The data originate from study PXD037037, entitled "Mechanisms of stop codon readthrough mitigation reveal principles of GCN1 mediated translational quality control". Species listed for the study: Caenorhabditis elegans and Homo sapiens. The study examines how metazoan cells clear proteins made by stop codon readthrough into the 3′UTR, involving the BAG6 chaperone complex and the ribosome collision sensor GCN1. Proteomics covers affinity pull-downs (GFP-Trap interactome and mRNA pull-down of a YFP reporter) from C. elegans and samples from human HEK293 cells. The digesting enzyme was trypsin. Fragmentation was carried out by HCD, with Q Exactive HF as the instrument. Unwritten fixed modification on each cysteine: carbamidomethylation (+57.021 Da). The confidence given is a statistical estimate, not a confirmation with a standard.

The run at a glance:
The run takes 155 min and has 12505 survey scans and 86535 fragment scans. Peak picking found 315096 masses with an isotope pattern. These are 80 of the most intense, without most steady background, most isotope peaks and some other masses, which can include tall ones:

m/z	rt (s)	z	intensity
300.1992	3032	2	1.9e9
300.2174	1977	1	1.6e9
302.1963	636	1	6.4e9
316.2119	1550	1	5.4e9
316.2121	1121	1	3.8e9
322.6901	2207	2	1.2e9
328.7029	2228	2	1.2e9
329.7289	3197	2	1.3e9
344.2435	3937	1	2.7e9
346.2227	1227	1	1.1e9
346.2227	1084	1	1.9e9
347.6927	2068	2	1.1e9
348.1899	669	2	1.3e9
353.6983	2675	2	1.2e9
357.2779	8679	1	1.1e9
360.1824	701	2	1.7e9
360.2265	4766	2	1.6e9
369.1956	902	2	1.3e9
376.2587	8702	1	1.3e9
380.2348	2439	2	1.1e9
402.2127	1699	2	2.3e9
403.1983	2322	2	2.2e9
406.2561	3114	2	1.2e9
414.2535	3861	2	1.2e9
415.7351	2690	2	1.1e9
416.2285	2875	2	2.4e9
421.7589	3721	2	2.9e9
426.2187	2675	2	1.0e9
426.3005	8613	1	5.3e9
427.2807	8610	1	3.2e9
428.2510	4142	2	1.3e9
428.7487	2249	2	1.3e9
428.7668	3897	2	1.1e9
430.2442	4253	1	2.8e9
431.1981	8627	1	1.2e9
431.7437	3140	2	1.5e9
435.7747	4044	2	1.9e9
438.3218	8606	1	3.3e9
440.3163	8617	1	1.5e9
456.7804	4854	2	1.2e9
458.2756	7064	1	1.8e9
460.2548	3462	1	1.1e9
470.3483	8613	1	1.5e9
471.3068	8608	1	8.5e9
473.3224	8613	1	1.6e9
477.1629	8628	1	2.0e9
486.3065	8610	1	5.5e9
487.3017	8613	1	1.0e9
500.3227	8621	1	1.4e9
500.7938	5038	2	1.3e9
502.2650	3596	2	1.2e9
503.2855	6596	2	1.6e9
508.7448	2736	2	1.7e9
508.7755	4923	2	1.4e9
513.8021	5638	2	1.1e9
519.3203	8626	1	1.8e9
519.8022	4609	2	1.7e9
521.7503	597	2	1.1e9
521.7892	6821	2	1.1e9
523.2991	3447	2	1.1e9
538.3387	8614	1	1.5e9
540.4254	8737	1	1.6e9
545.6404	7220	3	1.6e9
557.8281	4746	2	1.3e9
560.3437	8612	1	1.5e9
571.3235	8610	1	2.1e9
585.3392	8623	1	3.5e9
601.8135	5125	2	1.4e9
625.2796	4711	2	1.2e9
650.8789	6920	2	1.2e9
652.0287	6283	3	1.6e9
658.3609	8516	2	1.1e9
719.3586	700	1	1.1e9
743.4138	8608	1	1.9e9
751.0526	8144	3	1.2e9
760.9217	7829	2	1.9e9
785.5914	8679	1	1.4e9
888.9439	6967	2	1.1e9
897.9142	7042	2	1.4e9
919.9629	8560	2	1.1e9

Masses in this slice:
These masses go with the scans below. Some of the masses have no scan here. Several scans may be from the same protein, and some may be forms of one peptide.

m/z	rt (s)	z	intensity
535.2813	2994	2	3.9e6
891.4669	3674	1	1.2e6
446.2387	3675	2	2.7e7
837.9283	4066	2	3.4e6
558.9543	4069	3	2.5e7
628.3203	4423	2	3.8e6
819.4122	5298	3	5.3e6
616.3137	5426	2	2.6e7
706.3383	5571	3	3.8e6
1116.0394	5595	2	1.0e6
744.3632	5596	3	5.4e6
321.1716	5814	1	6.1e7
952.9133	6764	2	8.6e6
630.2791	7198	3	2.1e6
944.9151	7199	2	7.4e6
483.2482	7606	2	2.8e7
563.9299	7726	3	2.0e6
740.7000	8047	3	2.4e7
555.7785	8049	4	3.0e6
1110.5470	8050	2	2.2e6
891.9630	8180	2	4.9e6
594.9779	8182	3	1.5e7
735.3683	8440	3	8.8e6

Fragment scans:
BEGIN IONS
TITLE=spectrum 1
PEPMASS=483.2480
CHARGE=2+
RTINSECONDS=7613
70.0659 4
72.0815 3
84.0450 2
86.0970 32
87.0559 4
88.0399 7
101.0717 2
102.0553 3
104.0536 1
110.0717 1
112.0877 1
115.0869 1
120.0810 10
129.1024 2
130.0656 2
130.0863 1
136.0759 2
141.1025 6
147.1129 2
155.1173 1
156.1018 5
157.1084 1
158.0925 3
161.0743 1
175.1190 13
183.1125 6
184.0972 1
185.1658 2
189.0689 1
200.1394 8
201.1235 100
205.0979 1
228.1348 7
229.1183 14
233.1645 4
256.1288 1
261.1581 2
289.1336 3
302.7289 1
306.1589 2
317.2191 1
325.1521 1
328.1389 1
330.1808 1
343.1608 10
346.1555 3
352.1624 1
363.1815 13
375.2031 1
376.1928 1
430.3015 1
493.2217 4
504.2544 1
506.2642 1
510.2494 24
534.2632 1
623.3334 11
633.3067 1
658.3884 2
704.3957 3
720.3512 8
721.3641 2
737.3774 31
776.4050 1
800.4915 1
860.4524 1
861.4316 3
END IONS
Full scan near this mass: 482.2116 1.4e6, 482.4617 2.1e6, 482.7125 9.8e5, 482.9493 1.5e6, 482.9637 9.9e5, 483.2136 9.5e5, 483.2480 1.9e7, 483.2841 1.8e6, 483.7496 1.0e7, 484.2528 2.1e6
Proposed peptides: {"DINLFGMR": 0.99}
Assignments: {"immonium L/I": 86.0970, "immonium N": 87.0559, "a1": 88.0399, "immonium M": 104.0536, "immonium R-17": 112.0877, "immonium F": 120.0810, "y1-18": 157.1084, "y1-17": 158.0925, "internal GM-28": 161.0743, "y1": 175.1190, "internal GM": 189.0689, "internal IN-28": 200.1394, "a2": 201.1235, "internal FG": 205.0979, "internal IN": 228.1348, "b2": 229.1183, "internal LF-28": 233.1645, "internal LF": 261.1581, "y2-17": 289.1336, "y2": 306.1589, "b3-18": 325.1521, "b3": 343.1608, "y3-17": 346.1555, "y3": 363.1815, "internal NLF": 375.2031, "y4-17": 493.2217, "y4": 510.2494, "y5": 623.3334, "y6-17": 720.3512, "y6": 737.3774}
Likely co-fragmented peptide: FRETIELQIGLK (3+), giving y1 147.1129, y3 317.2191, y4 430.3015, b4 534.2632, y7 800.4915

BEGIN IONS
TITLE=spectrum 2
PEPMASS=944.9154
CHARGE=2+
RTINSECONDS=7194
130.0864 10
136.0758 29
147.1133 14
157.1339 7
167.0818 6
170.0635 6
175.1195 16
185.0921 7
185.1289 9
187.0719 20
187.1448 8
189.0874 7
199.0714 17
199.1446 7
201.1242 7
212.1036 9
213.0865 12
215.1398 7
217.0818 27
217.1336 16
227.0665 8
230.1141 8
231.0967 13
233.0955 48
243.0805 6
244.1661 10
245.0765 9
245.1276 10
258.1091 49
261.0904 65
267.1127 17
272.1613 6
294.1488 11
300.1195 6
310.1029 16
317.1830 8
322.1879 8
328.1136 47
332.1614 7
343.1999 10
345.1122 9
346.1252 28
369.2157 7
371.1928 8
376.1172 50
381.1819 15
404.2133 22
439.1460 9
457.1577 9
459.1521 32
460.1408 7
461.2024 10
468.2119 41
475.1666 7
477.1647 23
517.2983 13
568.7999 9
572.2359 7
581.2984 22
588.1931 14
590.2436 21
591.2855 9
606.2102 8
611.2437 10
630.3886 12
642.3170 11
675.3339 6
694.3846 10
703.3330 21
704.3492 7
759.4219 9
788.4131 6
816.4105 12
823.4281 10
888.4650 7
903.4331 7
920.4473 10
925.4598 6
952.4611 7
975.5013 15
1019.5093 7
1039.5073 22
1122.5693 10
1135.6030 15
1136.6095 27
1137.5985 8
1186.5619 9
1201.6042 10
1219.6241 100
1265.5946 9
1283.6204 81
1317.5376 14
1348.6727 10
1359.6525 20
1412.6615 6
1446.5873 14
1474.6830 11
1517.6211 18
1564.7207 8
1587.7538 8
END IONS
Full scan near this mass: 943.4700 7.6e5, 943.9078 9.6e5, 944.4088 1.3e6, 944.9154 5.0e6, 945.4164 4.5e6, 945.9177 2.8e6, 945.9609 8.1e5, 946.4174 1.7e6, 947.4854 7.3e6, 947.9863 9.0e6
Proposed peptides: {"MEDTEPFSEELLSSM(ox)K": 0.99}
Assignments: {"y1-17": 130.0864, "y1": 147.1133, "a2": 233.0955, "b2-18": 243.0805, "b2": 261.0904, "y2": 294.1488, "y3-64": 317.1830, "internal EDT-18": 328.1136, "internal PFS": 332.1614, "internal EDT": 346.1252, "b3": 376.1172, "y3": 381.1819, "y4-64": 404.2133, "b4-18": 459.1521, "internal EPFS": 461.2024, "y4": 468.2119, "internal EDTE": 475.1666, "b4": 477.1647, "y5-64": 517.2983, "y5": 581.2984, "b5-18": 588.1931, "internal PFSEE": 590.2436, "b5": 606.2102, "y11(2+)": 642.3170, "y6": 694.3846, "internal PFSEEL": 703.3330, "y7-64": 759.4219, "y7": 823.4281, "y8-64": 888.4650, "y8": 952.4611, "y9-64": 975.5013, "y9": 1039.5073, "y10-64": 1122.5693, "y10": 1186.5619, "y11-64": 1219.6241, "y11-18": 1265.5946, "y11": 1283.6204, "y12-64": 1348.6727, "y12": 1412.6615}

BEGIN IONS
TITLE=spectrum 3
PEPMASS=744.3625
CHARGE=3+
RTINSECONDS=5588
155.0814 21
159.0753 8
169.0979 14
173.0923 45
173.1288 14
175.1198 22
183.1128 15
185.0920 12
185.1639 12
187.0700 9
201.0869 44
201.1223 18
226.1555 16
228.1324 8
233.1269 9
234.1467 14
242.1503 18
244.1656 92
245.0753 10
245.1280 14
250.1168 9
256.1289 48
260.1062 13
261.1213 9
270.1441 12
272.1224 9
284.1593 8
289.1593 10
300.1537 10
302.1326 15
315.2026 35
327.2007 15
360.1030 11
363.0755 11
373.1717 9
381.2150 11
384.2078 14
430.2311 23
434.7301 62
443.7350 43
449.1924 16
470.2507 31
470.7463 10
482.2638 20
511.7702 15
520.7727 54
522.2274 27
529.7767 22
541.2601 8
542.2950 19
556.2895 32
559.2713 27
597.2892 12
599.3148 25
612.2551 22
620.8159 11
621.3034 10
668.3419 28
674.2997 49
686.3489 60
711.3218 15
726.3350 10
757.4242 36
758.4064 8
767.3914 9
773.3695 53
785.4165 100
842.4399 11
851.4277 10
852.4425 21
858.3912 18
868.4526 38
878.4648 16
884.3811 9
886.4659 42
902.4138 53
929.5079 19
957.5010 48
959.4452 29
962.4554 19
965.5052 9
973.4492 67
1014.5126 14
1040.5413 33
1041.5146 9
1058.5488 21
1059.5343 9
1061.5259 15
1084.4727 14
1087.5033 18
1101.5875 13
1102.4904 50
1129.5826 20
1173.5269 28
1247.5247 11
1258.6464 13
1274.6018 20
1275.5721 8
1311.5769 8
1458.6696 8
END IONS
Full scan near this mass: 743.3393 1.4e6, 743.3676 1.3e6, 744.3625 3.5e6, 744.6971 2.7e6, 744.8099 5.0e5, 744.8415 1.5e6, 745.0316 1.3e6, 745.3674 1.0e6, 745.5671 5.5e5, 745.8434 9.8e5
Proposed peptides: {"RLAEESVTATAEAEVDEDAPK": 0.99}
Assignments: {"internal TA-18": 155.0814, "internal DA-28": 159.0753, "internal AP": 169.0979, "internal TA": 173.0923, "internal VT-28": 173.1288, "internal VT-18": 183.1128, "internal DA": 187.0700, "internal AE": 201.0869, "internal VT": 201.1223, "y2-18": 226.1555, "y2": 244.1656, "internal DE": 245.0753, "internal AEA": 272.1224, "internal AEV": 300.1537, "internal TAE": 302.1326, "y3": 315.2026, "internal DED": 360.1030, "internal ATAE": 373.1717, "b7-18(2+)": 384.2078, "y4": 430.2311, "b8-18(2+)": 434.7301, "b8(2+)": 443.7350, "b9-18(2+)": 470.2507, "b10-18(2+)": 520.7727, "b10(2+)": 529.7767, "y5-18": 541.2601, "b11-18(2+)": 556.2895, "y5": 559.2713, "b5": 599.3148, "b12-18(2+)": 620.8159, "b12-17(2+)": 621.3034, "b6-18": 668.3419, "y6": 674.2997, "b6": 686.3489, "a7": 757.4242, "y7": 773.3695, "b7": 785.4165, "b8-18": 868.4526, "b8": 886.4659, "y8": 902.4138, "a9": 929.5079, "b9": 957.5010, "y9": 973.4492, "b10-18": 1040.5413, "b10-17": 1041.5146, "b10": 1058.5488, "y10-18": 1084.4727, "a11": 1101.5875, "y10": 1102.4904, "b11": 1129.5826, "y11": 1173.5269}

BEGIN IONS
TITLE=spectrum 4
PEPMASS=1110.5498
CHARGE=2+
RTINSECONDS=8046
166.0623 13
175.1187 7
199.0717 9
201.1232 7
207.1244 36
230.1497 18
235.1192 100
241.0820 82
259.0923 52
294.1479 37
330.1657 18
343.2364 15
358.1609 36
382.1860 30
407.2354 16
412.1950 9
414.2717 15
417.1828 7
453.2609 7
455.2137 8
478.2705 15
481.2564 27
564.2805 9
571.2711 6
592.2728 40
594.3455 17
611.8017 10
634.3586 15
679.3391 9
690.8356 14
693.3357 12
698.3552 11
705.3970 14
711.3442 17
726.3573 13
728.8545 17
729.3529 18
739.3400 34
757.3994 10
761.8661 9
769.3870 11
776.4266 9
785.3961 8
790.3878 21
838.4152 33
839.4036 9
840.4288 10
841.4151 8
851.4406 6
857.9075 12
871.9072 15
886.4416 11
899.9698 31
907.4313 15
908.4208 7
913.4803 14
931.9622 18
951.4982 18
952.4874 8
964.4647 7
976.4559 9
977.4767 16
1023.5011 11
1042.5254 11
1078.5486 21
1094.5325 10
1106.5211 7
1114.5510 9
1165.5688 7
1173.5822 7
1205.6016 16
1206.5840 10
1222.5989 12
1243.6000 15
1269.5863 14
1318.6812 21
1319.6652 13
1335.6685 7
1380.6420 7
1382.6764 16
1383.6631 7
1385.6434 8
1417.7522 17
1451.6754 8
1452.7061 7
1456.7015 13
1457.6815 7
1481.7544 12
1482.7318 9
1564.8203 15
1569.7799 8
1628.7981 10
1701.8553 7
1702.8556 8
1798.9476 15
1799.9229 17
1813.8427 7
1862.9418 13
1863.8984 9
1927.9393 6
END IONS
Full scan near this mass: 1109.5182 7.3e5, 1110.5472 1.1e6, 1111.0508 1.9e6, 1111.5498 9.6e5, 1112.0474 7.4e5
Proposed peptides: {"(ac)-SEVPHFVLYEHAAGYALM(ox)K": 0.99}
Assignments: {"internal PH-28": 207.1244, "y2-64": 230.1497, "internal PH": 235.1192, "b2-18": 241.0820, "b2": 259.0923, "y2": 294.1479, "a3": 330.1657, "y3-64": 343.2364, "b3": 358.1609, "internal PHF": 382.1860, "y3": 407.2354, "y4-64": 414.2717, "b4": 455.2137, "y4": 478.2705, "internal VPHF": 481.2564, "a5": 564.2805, "b5": 592.2728, "y6-64": 634.3586, "b11(2+)": 690.8356, "y6": 698.3552, "y7-64": 705.3970, "a6": 711.3442, "b12(2+)": 726.3573, "b6": 739.3400, "internal PHFVLY": 757.3994, "b13(2+)": 761.8661, "y7": 769.3870, "y8-64": 776.4266, "b14(2+)": 790.3878, "b7": 838.4152, "y8": 840.4288, "b15(2+)": 871.9072, "y16-64(2+)": 899.9698, "b16(2+)": 907.4313, "y16(2+)": 931.9622, "b8": 951.4982, "y9": 977.4767, "y10-64": 1042.5254, "precursor-64(2+)": 1078.5486, "y10": 1106.5211, "b9": 1114.5510, "y11-64": 1205.6016, "b10": 1243.6000, "y11": 1269.5863, "y12-64": 1318.6812, "b11": 1380.6420, "y12": 1382.6764, "y13-64": 1417.7522, "b12": 1451.6754, "y13": 1481.7544, "y14-64": 1564.8203, "y14": 1628.7981, "b16": 1813.8427, "y16": 1862.9418}

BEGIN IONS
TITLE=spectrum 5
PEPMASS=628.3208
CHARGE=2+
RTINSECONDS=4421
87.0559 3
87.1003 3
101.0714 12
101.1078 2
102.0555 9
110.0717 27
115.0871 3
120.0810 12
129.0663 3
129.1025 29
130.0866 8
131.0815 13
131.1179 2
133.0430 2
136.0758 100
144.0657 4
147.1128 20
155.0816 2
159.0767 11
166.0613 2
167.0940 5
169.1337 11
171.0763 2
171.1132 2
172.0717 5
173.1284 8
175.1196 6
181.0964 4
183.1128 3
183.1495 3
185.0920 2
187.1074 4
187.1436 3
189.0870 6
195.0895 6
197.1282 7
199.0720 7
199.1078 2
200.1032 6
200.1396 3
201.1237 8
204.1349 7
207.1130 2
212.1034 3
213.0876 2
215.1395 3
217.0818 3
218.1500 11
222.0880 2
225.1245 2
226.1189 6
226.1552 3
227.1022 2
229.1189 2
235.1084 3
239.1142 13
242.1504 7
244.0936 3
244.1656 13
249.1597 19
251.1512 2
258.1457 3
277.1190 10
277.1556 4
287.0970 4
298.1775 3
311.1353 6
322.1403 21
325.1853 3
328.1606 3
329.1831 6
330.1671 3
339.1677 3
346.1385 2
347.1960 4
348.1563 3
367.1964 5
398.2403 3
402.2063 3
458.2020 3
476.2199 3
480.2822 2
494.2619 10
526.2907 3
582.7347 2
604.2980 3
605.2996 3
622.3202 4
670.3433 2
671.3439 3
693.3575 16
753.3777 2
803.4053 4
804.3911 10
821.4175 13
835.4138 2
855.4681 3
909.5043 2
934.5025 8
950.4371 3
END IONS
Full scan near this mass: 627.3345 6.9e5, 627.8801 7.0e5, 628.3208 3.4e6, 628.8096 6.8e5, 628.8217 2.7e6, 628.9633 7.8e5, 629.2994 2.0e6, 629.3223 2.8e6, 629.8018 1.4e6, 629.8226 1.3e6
Proposed peptides: {"SAYIQAQFEAK": 0.99}
Assignments: {"immonium Q": 101.0714, "immonium K": 101.1078, "immonium E": 102.0555, "immonium F": 120.0810, "y1-18": 129.1025, "y1-17": 130.0866, "a2": 131.0815, "immonium Y": 136.0758, "y1": 147.1128, "b2": 159.0767, "internal QA": 200.1032, "y2-18": 200.1396, "y2-17": 201.1237, "internal AY-28": 207.1130, "y2": 218.1500, "internal AY": 235.1084, "internal IQ": 242.1504, "internal YI-28": 249.1597, "internal FE": 277.1190, "internal YI": 277.1556, "b3": 322.1403, "internal QAQ": 328.1606, "y3-18": 329.1831, "y3-17": 330.1671, "y3": 347.1960, "internal FEA": 348.1563, "y7-18(2+)": 402.2063, "y4": 494.2619, "y5-17": 605.2996, "y5": 622.3202, "y6": 693.3575, "y7-18": 803.4053, "y7-17": 804.3911, "y7": 821.4175, "y8": 934.5025}

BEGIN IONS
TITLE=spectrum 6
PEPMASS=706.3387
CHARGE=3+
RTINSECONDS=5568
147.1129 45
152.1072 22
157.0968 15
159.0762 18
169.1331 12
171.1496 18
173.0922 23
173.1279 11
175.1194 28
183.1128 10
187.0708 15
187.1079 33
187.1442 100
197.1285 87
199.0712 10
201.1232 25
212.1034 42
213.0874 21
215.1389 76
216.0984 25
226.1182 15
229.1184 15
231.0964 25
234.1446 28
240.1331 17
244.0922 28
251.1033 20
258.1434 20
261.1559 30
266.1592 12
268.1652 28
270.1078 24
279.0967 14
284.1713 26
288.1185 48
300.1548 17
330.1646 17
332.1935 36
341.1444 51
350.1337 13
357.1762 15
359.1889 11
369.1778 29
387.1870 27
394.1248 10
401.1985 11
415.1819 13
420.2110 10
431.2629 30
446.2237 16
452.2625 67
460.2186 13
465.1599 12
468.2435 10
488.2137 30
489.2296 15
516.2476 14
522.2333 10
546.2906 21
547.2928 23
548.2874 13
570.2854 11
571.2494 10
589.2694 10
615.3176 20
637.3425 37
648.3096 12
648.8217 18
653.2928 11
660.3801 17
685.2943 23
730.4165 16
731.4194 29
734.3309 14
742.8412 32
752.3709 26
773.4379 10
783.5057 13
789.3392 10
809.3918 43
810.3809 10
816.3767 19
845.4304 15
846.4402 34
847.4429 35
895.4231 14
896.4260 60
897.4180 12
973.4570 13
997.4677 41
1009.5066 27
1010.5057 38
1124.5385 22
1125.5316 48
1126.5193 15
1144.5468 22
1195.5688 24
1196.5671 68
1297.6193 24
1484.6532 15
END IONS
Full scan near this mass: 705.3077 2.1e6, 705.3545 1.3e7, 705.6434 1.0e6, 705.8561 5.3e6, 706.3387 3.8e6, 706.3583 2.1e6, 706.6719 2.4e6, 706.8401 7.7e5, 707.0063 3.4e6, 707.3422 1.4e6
Proposed peptides: {"VGTEVFPNEFTSGN(deam)GQPAHK": 0.99}
Assignments: {"y1": 147.1129, "b2": 157.0968, "b3-18": 240.1331, "b3": 258.1434, "y2-18": 266.1592, "internal GTE-18": 270.1078, "y2": 284.1713, "internal GTE": 288.1185, "internal TEV": 330.1646, "internal PNE": 341.1444, "b4-18": 369.1778, "b4": 387.1870, "y4": 452.2625, "b5-18": 468.2435, "internal FPNE": 488.2137, "b6-18": 615.3176, "y6": 637.3425, "y14-17(2+)": 734.3309, "y14(2+)": 742.8412, "y7": 752.3709, "y8": 809.3918, "y15(2+)": 816.3767, "y9": 896.4260, "b9": 973.4570, "y10": 997.4677, "y11-18": 1126.5193, "y11": 1144.5468}

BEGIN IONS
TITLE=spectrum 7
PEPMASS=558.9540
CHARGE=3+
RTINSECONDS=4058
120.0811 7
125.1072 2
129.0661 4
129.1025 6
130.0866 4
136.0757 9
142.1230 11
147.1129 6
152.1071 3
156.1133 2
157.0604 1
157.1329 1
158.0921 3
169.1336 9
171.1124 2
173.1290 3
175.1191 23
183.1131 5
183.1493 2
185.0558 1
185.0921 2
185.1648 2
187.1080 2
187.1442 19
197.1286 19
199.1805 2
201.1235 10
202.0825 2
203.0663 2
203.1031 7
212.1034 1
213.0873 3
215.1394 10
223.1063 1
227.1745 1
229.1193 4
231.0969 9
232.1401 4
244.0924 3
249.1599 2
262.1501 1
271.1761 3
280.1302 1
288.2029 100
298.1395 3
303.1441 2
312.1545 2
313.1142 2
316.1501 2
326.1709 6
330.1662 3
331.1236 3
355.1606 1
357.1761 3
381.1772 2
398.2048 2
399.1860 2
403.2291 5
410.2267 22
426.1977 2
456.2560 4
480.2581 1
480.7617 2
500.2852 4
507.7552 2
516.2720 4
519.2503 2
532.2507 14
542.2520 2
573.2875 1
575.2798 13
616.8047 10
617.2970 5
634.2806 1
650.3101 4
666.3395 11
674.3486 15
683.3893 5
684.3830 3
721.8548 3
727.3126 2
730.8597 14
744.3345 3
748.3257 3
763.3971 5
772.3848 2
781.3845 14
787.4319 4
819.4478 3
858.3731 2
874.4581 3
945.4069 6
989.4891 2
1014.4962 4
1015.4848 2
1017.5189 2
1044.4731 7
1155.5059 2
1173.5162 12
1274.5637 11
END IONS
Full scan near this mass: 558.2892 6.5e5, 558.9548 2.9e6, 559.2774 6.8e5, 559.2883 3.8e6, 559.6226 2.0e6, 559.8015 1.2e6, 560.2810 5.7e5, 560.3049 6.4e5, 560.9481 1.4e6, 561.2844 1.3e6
Proposed peptides: {"ITEVSNPDYRPDIR": 0.99}
Assignments: {"immonium Y": 136.0757, "y1-17": 158.0921, "y1": 175.1191, "internal PD-28": 185.0921, "internal VS": 187.1080, "a2": 187.1442, "b2-18": 197.1286, "internal EV-28": 201.1235, "internal SN": 202.0825, "internal TE-28": 203.1031, "internal NP": 212.1034, "internal PD": 213.0873, "b2": 215.1394, "internal EV": 229.1193, "internal TE": 231.0969, "y2-17": 271.1761, "y2": 288.2029, "internal EVS-18": 298.1395, "internal TEV-18": 312.1545, "internal EVS": 316.1501, "b3-18": 326.1709, "internal TEV": 330.1662, "internal VSNP": 398.2048, "y3": 403.2291, "y6(2+)": 410.2267, "y4": 500.2852, "y8-17(2+)": 507.7552, "y8(2+)": 516.2720, "internal PDYR": 532.2507, "y9(2+)": 573.2875, "y10(2+)": 616.8047, "y11(2+)": 666.3395, "y12-18(2+)": 721.8548, "y12(2+)": 730.8597, "internal PDYRPD": 744.3345, "y13-18(2+)": 772.3848, "y13(2+)": 781.3845, "y6": 819.4478, "y8-17": 1014.4962}

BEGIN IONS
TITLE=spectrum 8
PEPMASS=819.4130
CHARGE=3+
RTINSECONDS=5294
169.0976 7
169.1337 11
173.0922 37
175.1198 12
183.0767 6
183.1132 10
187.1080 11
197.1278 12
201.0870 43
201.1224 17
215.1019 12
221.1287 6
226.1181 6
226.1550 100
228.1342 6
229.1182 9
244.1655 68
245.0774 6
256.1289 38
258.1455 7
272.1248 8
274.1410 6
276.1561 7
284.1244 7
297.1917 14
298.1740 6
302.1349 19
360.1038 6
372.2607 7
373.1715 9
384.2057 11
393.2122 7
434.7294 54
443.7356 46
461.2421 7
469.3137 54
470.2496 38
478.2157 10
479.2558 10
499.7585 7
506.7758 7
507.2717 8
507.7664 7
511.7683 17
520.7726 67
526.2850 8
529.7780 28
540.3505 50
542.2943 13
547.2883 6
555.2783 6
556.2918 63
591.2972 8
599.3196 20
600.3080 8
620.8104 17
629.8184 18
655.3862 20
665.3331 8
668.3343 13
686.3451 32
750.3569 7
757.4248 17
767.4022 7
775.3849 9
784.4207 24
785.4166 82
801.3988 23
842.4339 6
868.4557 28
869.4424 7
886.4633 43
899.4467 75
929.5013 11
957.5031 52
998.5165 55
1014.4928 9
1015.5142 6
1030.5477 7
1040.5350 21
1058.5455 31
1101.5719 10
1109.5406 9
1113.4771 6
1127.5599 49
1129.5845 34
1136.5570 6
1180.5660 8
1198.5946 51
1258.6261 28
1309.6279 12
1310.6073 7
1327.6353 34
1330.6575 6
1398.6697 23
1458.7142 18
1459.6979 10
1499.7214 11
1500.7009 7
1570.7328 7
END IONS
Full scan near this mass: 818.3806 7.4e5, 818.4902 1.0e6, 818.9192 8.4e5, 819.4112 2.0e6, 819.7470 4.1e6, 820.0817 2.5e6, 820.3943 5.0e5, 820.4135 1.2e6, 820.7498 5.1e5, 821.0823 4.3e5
Against scan 3, the neutral mass is about 225.15 Da heavier. The peaks in common include that scan's b7, b8, b8(2+), b9, b10, b10(2+), b11 and y2. Shifted by that mass: scan 3's y3 to 540.3505 (y5 here), y5 to 784.4207 (y7 here), y6 to 899.4467 (y8 here), y7 to 998.5165 (y9 here), y8 to 1127.5599 (y10 here).
Proposed peptides: {"RLAEESVTATAEAEVDEDAPKPK": 0.99}
Assignments: {"internal AP": 169.0976, "internal TA": 173.0922, "internal AE-18": 183.0767, "internal VT-18": 183.1132, "internal SV": 187.1080, "internal AE": 201.0870, "internal VT": 201.1224, "internal VD": 215.1019, "y2-18": 226.1550, "internal EV": 229.1182, "y2": 244.1655, "internal DE": 245.0774, "internal TAT-18": 256.1289, "internal AEA": 272.1248, "internal TAT": 274.1410, "internal DAP": 284.1244, "internal APK": 297.1917, "internal TAE": 302.1349, "internal DED": 360.1038, "y3": 372.2607, "internal ATAE": 373.1715, "b7-18(2+)": 384.2057, "b7(2+)": 393.2122, "b8-18(2+)": 434.7294, "b8(2+)": 443.7356, "y4": 469.3137, "b9-18(2+)": 470.2496, "b9(2+)": 479.2558, "y9(2+)": 499.7585, "b10-18(2+)": 520.7726, "b10(2+)": 529.7780, "y5": 540.3505, "y10-18(2+)": 555.2783, "b11-18(2+)": 556.2918, "b5": 599.3196, "b12-18(2+)": 620.8104, "b12(2+)": 629.8184, "b13(2+)": 665.3331, "b6-18": 668.3343, "b6": 686.3451, "a7": 757.4248, "b7-18": 767.4022, "y7": 784.4207, "b7": 785.4166, "b8-18": 868.4557, "b8-17": 869.4424, "b8": 886.4633, "y8": 899.4467, "a9": 929.5013, "b9": 957.5031, "y9": 998.5165, "a10": 1030.5477, "b10-18": 1040.5350, "b10": 1058.5455, "y10-18": 1109.5406, "y10": 1127.5599, "b11": 1129.5845, "y11": 1198.5946, "b12": 1258.6261, "y12-18": 1309.6279, "y12-17": 1310.6073, "y12": 1327.6353, "y13": 1398.6697, "b14": 1458.7142, "y14": 1499.7214}

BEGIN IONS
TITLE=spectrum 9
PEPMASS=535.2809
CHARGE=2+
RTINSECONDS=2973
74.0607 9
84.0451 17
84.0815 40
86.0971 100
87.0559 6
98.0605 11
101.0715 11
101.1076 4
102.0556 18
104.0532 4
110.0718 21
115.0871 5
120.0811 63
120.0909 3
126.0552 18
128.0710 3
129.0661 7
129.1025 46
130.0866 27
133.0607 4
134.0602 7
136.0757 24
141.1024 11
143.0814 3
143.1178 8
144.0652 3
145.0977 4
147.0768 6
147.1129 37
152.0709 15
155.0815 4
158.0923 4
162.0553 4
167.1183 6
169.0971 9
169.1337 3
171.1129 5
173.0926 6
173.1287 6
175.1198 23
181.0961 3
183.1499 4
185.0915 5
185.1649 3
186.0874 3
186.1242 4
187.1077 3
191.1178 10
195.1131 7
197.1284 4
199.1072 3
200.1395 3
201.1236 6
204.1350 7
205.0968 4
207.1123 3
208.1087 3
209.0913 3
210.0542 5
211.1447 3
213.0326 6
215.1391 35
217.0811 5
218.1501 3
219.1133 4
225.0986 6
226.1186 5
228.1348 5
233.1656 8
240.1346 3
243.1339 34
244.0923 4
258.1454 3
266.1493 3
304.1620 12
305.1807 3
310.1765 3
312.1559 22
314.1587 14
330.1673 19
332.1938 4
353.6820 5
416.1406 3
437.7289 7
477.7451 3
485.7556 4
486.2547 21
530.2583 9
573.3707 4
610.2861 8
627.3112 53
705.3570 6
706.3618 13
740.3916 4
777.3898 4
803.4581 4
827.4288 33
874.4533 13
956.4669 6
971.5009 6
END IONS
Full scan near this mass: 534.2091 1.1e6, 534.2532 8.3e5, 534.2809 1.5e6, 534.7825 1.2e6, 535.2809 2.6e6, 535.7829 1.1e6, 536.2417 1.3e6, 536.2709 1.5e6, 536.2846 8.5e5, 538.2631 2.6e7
Proposed peptides: {"IESLPPEER": 0.99}
Assignments: {"immonium E-18": 84.0451, "immonium L/I": 86.0971, "immonium E": 102.0556, "y1-17": 158.0923, "y1": 175.1198, "a2": 215.1391, "b2": 243.1339, "y2": 304.1620, "b3-18": 312.1559, "y5(2+)": 314.1587, "b3": 330.1673, "y4": 530.2583, "y5-17": 610.2861, "y5": 627.3112, "y6": 740.3916, "y7": 827.4288, "y8": 956.4669}

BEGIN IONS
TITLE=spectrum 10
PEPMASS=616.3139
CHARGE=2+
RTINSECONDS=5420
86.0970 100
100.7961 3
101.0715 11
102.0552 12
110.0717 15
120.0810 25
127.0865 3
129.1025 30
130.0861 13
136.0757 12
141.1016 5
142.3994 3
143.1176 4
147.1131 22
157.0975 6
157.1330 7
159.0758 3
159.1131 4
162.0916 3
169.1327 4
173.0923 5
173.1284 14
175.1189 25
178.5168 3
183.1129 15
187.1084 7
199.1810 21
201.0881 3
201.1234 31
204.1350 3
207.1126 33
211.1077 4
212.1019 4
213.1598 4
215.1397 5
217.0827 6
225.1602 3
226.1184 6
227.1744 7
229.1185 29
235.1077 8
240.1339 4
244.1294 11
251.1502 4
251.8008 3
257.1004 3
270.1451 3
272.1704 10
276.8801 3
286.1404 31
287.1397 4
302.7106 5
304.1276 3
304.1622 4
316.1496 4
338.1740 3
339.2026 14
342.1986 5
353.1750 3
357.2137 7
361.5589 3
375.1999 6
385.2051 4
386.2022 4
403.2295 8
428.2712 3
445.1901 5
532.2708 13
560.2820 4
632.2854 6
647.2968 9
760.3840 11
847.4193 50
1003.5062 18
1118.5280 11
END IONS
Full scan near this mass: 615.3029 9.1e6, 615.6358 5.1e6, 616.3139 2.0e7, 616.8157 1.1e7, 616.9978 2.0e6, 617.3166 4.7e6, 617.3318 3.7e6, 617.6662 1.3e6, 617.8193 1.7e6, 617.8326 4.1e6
Proposed peptides: {"LDGVSLDEVER": 0.99}
Assignments: {"immonium L/I": 86.0970, "immonium E": 102.0552, "internal GV-28": 129.1025, "internal GV": 157.0975, "internal VS-28": 159.1131, "y1": 175.1189, "internal VS": 187.1084, "a2": 201.1234, "b2-18": 211.1077, "internal GVS-18": 226.1184, "b2": 229.1185, "internal GVS": 244.1294, "b3": 286.1404, "y2-17": 287.1397, "y2": 304.1622, "internal SLD": 316.1496, "a4": 357.2137, "b4": 385.2051, "y3-17": 386.2022, "y3": 403.2295, "internal SLDE": 445.1901, "y4": 532.2708, "y5": 647.2968, "y6": 760.3840, "y7": 847.4193, "y9": 1003.5062, "y10": 1118.5280}

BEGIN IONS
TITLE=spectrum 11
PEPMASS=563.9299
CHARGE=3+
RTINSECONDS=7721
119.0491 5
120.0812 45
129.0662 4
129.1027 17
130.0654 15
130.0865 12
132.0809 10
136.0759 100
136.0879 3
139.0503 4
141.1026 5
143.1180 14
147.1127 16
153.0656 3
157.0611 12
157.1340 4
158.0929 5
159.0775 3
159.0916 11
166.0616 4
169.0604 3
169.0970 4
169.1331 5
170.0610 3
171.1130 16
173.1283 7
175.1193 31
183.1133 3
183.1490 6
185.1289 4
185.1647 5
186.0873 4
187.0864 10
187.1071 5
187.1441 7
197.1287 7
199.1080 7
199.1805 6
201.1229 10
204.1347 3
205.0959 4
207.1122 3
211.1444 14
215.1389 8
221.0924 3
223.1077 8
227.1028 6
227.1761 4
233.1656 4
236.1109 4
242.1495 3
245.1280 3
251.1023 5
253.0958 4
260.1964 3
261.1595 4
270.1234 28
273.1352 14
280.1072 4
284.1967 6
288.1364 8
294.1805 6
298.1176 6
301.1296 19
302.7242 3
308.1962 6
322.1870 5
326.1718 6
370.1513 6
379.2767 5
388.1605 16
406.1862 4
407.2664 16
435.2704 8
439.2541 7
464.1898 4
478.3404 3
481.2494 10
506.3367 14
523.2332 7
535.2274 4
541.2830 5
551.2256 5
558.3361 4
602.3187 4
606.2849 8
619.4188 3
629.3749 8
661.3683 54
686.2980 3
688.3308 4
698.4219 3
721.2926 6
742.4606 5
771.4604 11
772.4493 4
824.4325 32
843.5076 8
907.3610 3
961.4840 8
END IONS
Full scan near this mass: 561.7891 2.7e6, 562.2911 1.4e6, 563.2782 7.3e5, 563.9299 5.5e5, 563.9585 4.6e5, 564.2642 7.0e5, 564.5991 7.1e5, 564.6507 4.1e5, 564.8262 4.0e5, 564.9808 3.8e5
Proposed peptides: {"EWYSYHYPELFR": 0.99}
Assignments: {"immonium F": 120.0812, "immonium Y": 136.0759, "y1-17": 158.0929, "immonium W": 159.0916, "y1": 175.1193, "a2": 288.1364, "b2-18": 298.1176, "y2": 322.1870, "internal SYH-18": 370.1513, "internal SYH": 388.1605, "y3": 435.2704, "internal YHY": 464.1898, "y7(2+)": 481.2494, "internal YSYH": 551.2256, "y5": 661.3683, "y6": 824.4325, "y7": 961.4840}

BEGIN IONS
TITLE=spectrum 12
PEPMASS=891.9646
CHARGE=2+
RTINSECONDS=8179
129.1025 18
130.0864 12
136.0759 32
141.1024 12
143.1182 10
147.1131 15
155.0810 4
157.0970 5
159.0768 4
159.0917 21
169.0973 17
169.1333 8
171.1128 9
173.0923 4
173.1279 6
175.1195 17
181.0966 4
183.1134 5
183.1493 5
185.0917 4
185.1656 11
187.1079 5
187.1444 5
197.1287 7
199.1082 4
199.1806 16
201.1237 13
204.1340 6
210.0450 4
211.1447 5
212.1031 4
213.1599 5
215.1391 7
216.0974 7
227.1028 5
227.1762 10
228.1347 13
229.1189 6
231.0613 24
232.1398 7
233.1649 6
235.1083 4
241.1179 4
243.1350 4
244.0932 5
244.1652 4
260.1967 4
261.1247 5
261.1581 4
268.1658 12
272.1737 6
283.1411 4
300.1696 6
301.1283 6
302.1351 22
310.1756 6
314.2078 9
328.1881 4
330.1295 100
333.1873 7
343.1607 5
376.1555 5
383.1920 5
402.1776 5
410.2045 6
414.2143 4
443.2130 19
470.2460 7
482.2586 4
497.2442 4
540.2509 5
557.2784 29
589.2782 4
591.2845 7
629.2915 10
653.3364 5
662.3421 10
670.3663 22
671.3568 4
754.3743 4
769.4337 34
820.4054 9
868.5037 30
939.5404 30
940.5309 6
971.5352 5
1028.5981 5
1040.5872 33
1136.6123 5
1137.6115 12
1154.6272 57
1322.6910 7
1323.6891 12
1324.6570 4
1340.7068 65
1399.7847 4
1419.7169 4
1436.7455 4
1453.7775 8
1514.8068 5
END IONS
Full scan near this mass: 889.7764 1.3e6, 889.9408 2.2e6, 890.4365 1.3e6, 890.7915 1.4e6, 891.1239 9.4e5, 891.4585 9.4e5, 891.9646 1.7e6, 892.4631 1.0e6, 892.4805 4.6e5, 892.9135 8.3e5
Proposed peptides: {"DDVIWNTAVVISHTGR": 0.99}
Assignments: {"internal AV-28": 143.1182, "internal TA-18": 155.0810, "internal TG": 159.0768, "immonium W": 159.0917, "internal AV": 171.1128, "internal TA": 173.0923, "internal IS-28": 173.1279, "y1": 175.1195, "internal IS-18": 183.1134, "internal VI-28": 185.1656, "internal IS": 201.1237, "internal VI": 213.1599, "internal NT": 216.0974, "b2": 231.0613, "y2": 232.1398, "internal IW-28": 272.1737, "internal IW": 300.1696, "internal WN": 301.1283, "a3": 302.1351, "internal DVI": 328.1881, "b3": 330.1295, "y3": 333.1873, "internal WNT": 402.1776, "internal IWN": 414.2143, "b4": 443.2130, "y4": 470.2460, "y5-17": 540.2509, "y5": 557.2784, "b5": 629.2915, "y6-17": 653.3364, "y12-17(2+)": 662.3421, "y6": 670.3663, "y7": 769.4337, "y8": 868.5037, "y9": 939.5404, "y10": 1040.5872, "y11-18": 1136.6123, "y11-17": 1137.6115, "y11": 1154.6272, "y12-18": 1322.6910, "y12-17": 1323.6891, "y12": 1340.7068, "y13-17": 1436.7455, "y13": 1453.7775}

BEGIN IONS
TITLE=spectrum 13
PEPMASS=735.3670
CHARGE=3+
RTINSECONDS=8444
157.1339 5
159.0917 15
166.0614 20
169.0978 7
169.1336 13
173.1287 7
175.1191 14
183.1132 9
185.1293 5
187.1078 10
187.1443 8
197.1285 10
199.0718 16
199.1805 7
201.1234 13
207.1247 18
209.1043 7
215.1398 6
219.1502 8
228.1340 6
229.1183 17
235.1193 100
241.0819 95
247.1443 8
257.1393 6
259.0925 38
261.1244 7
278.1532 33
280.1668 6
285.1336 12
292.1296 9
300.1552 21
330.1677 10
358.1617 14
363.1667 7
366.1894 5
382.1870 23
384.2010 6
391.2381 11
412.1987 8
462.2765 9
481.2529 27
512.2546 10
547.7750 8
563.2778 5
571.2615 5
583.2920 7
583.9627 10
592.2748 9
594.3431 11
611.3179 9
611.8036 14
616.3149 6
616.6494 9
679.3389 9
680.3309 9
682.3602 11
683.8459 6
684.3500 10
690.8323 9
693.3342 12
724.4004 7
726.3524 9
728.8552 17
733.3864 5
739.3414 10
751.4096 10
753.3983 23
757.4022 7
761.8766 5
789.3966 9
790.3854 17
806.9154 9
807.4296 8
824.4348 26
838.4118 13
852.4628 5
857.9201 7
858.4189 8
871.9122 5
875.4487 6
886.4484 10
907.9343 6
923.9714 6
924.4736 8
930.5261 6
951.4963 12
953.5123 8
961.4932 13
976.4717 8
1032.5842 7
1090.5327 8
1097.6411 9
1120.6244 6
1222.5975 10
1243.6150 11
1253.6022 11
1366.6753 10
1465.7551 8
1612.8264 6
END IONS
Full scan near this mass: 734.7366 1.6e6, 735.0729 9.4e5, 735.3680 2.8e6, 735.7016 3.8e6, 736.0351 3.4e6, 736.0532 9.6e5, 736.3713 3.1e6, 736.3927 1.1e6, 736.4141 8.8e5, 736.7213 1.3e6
Compared with scan 4, the neutral mass is about 16.01 Da lighter. The peaks in common include that scan's b7, b8, b10, b11(2+), b12(2+), b13(2+), b14(2+) and b15(2+). Shifted by that mass: scan 4's y3 to 391.2381, y4 to 462.2765, y6 to 682.3602, y7 to 753.3983, y8 to 824.4348.
Proposed peptides: {"(ac)-SEVPHFVLYEHAAGYALMK": 0.99}
Assignments: {"internal AL-28": 157.1339, "internal VP-28": 169.1336, "internal AL": 185.1293, "internal VP": 197.1285, "internal EV-28": 201.1234, "internal PH-28": 207.1247, "internal HA": 209.1043, "internal FV-28": 219.1502, "internal EV": 229.1183, "internal PH": 235.1193, "b2-18": 241.0819, "internal FV": 247.1443, "internal HF-28": 257.1393, "b2": 259.0925, "y2-17": 261.1244, "y2": 278.1532, "internal HF": 285.1336, "internal AGY": 292.1296, "a3": 330.1677, "b3": 358.1617, "internal AAGY": 363.1667, "internal PHF": 382.1870, "internal HFV": 384.2010, "y3": 391.2381, "y4": 462.2765, "y9(2+)": 481.2529, "b5": 592.2748, "internal PHFVL": 594.3431, "y16(3+)": 616.3149, "y16(3+)+i": 616.6494, "y6": 682.3602, "y12(2+)": 683.8459, "b11(2+)": 690.8323, "b12(2+)": 726.3524, "y13(2+)": 733.3864, "b6": 739.3414, "y7": 753.3983, "internal PHFVLY": 757.4022, "b13(2+)": 761.8766, "b14(2+)": 790.3854, "y14(2+)": 806.9154, "y8": 824.4348, "b7": 838.4118, "b15(2+)": 871.9122, "y15(2+)": 875.4487, "y16(2+)": 923.9714, "y16(2+)+i": 924.4736, "b8": 951.4963, "y9": 961.4932, "y10": 1090.5327, "b10": 1243.6150, "y11": 1253.6022, "y12": 1366.6753, "y13": 1465.7551, "y14": 1612.8264}

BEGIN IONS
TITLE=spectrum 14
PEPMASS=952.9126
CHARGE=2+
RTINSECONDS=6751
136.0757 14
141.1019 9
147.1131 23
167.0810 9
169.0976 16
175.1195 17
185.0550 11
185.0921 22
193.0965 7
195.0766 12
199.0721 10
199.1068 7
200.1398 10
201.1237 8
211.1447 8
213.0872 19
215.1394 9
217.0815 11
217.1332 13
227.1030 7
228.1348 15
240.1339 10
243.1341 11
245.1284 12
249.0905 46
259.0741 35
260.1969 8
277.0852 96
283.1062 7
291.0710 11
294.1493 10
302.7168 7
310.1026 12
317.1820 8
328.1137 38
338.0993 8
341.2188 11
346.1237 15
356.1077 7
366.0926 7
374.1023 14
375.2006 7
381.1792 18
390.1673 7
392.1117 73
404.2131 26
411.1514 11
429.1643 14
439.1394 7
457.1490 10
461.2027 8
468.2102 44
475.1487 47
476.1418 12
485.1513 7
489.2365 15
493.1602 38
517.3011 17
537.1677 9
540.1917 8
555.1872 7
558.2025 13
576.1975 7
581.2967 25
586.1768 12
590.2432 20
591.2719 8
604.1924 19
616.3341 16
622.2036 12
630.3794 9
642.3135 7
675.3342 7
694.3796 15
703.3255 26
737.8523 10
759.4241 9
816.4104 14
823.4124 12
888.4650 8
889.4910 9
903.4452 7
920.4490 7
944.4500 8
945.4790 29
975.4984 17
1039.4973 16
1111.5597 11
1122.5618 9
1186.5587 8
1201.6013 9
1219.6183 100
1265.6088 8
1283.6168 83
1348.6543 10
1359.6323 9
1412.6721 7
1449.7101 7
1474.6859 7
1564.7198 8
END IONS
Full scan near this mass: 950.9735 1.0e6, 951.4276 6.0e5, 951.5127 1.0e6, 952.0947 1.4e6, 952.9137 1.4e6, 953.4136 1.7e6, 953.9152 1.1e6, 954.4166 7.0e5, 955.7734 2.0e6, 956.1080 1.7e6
Compared with scan 2, the neutral mass is about 15.99 Da heavier. Recurring here: that scan's y4, y5, y6, y9, y10, y11, y11(2+) and y12. Shifted by that mass: scan 2's b2 to 277.0852, b3 to 392.1117, b4 to 493.1602, b5 to 622.2036.
Proposed peptides: {"M(ox)EDTEPFSEELLSSM(ox)K": 0.99}
Assignments: {"y1": 147.1131, "internal DT-18": 199.0721, "internal EP-28": 199.1068, "internal LS": 201.1237, "b2-64": 213.0872, "internal EL-28": 215.1394, "internal DT": 217.0815, "internal PF-28": 217.1332, "internal EP": 227.1030, "internal EL": 243.1341, "internal PF": 245.1284, "a2": 249.0905, "b2-18": 259.0741, "b2": 277.0852, "y2": 294.1493, "y3-64": 317.1820, "b3-64": 328.1137, "internal EDT": 346.1237, "b3-18": 374.1023, "y3": 381.1792, "b3": 392.1117, "y4-64": 404.2131, "b4-64": 429.1643, "internal EPFS": 461.2027, "y4": 468.2102, "b4-18": 475.1487, "b4": 493.1602, "y5-64": 517.3011, "b5-64": 558.2025, "y5": 581.2967, "internal PFSEE": 590.2432, "b5-18": 604.1924, "b5": 622.2036, "y6-64": 630.3794, "y11(2+)": 642.3135, "y6": 694.3796, "internal PFSEEL": 703.3255, "y7-64": 759.4241, "y8-64": 888.4650, "y9-64": 975.4984, "y9": 1039.4973, "y10-64": 1122.5618, "y10": 1186.5587, "y11-64": 1219.6183, "y11-18": 1265.6088, "y11": 1283.6168, "y12-64": 1348.6543, "y12": 1412.6721, "y13-64": 1449.7101}

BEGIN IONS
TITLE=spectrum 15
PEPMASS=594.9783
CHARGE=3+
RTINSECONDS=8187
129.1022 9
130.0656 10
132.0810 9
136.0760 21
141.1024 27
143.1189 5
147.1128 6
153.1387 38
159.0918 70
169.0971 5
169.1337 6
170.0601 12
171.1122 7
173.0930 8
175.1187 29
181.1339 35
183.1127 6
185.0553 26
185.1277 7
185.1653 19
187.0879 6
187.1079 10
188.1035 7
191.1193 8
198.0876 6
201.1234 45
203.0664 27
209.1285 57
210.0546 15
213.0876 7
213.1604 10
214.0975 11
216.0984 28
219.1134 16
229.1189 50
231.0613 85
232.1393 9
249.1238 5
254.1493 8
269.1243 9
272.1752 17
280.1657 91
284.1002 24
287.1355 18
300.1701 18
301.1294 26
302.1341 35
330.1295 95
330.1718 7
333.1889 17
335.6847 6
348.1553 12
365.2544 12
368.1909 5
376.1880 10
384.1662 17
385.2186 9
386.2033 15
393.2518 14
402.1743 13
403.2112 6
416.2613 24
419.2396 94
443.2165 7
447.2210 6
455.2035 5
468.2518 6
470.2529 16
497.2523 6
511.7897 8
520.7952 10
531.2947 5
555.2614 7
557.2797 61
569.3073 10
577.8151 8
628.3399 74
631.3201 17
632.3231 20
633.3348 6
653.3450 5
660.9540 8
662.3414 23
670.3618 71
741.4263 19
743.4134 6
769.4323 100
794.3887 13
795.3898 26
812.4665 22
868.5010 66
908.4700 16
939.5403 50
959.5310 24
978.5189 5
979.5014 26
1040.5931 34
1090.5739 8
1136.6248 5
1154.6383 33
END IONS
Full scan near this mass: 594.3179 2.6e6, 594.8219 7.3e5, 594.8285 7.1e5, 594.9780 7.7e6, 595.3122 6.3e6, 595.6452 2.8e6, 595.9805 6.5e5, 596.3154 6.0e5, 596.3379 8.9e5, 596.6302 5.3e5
Same neutral mass as scan 12, at another charge and at about the same time. Shared peaks include scan 12's y4, y5, y6, y7, y8, y9, y10 and y11.
Proposed peptides: {"DDVIWNTAVVISHTGR": 0.99}
Assignments: {"internal AV-28": 143.1189, "immonium W": 159.0918, "internal AV": 171.1122, "internal TA": 173.0930, "y1": 175.1187, "internal IS-18": 183.1127, "internal VI-28": 185.1653, "internal NT-28": 188.1035, "internal NT-18": 198.0876, "internal IS": 201.1234, "a2": 203.0664, "internal VI": 213.1604, "internal NT": 216.0984, "b2": 231.0613, "y2": 232.1393, "internal NTA-18": 269.1243, "internal IW-28": 272.1752, "internal NTA": 287.1355, "internal IW": 300.1701, "internal WN": 301.1294, "a3": 302.1341, "b3": 330.1295, "y3": 333.1889, "y6(2+)": 335.6847, "internal WNT-18": 384.1662, "y7(2+)": 385.2186, "internal NTAV": 386.2033, "internal WNT": 402.1743, "b4": 443.2165, "y4": 470.2529, "y10-18(2+)": 511.7897, "y10(2+)": 520.7952, "y5": 557.2797, "y11-17(2+)": 569.3073, "y11(2+)": 577.8151, "y6-17": 653.3450, "y12-17(2+)": 662.3414, "y6": 670.3618, "y7": 769.4323, "y8": 868.5010, "y9": 939.5403, "y10": 1040.5931, "y11-18": 1136.6248, "y11": 1154.6383}

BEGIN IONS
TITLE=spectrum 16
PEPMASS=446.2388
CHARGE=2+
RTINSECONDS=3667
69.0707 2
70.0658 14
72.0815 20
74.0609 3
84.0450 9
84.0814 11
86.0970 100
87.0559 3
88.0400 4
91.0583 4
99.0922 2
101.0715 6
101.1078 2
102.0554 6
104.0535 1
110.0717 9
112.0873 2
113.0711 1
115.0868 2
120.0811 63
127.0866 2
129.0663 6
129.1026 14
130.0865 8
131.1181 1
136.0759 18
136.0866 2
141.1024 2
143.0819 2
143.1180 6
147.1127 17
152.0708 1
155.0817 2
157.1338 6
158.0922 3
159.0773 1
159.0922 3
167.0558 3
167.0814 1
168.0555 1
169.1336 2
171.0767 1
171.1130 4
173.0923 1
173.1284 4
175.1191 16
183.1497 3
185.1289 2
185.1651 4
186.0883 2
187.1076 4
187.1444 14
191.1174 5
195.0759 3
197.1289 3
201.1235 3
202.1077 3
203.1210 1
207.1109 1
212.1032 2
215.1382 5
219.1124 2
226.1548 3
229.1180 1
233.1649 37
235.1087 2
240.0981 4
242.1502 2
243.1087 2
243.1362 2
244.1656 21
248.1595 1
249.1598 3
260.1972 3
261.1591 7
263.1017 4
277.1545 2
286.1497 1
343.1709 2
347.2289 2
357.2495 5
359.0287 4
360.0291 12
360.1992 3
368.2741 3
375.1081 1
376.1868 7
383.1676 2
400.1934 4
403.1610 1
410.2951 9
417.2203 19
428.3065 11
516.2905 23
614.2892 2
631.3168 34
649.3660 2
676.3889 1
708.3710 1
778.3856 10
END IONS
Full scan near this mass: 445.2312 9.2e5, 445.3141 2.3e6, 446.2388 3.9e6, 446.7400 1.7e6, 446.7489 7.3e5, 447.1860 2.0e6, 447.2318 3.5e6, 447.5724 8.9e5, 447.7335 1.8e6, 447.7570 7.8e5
Proposed peptides: {"LFDVGGQR": 0.90}
Assignments: {"immonium V": 72.0815, "immonium Q-17": 84.0450, "immonium L/I": 86.0970, "immonium D": 88.0400, "immonium Q": 101.0715, "immonium R-17": 112.0873, "immonium F": 120.0811, "y1-17": 158.0922, "y1": 175.1191, "internal GQ": 186.0883, "a2": 233.1649, "internal FD-28": 235.1087, "internal GGQ": 243.1087, "b2": 261.1591, "internal FD": 263.1017, "y2-17": 286.1497, "y3-17": 343.1709, "y3": 360.1992, "b3": 376.1868, "y4-17": 400.1934, "y4": 417.2203, "y5": 516.2905, "y6-17": 614.2892, "y6": 631.3168, "y7": 778.3856}

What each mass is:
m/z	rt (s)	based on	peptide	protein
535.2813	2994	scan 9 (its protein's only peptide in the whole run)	IESLPPEER	crls-1 (rests on one peptide)
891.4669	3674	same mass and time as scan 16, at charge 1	LFDVGGQR	goa-1 (or a close relative)
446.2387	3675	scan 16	LFDVGGQR	goa-1 (or a close relative)
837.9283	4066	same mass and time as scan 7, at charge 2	ITEVSNPDYRPDIR	upb-1
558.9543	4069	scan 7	ITEVSNPDYRPDIR	upb-1
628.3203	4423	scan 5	SAYIQAQFEAK	goa-1
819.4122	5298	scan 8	RLAEESVTATAEAEVDEDAPKPK	nol-56
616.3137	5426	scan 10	LDGVSLDEVER	upb-1
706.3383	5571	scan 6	VGTEVFPNEFTSGN(deam)GQPAHK	upb-1
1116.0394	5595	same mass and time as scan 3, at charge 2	RLAEESVTATAEAEVDEDAPK	nol-56
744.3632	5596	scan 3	RLAEESVTATAEAEVDEDAPK	nol-56
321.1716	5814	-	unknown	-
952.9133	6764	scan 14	M(ox)EDTEPFSEELLSSM(ox)K	goa-1
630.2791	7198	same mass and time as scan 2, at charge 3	MEDTEPFSEELLSSM(ox)K	goa-1
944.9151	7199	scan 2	MEDTEPFSEELLSSM(ox)K	goa-1
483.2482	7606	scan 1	DINLFGMR	nol-56
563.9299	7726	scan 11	EWYSYHYPELFR	nol-56
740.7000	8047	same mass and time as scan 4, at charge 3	(ac)-SEVPHFVLYEHAAGYALM(ox)K	nol-56
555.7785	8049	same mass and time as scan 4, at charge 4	(ac)-SEVPHFVLYEHAAGYALM(ox)K	nol-56
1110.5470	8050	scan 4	(ac)-SEVPHFVLYEHAAGYALM(ox)K	nol-56
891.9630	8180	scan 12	DDVIWNTAVVISHTGR	upb-1
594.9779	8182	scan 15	DDVIWNTAVVISHTGR	upb-1
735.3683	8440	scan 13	(ac)-SEVPHFVLYEHAAGYALMK	nol-56

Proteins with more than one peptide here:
- Scans 1, 3, 4, 8, 11 and 13: 5 peptides of Nucleolar protein 56 (nol-56, Q21276). These scans cover residues 2-20, 184-191, 194-205 and 454-476 of its 486 residues.
- Scans 2, 5, 14 and 16: 3 peptides of Guanine nucleotide-binding protein G(o) subunit alpha (goa-1, P51875). These scans cover residues 114-129, 199-206 and 301-311 of its 354 residues. 1 of the peptides could also come from a close relative.
- Scans 6, 7, 10, 12 and 15: 4 peptides of Beta-ureidopropionase (upb-1, Q19437). These scans cover residues 19-29, 176-191, 291-310 and 371-384 of its 387 residues.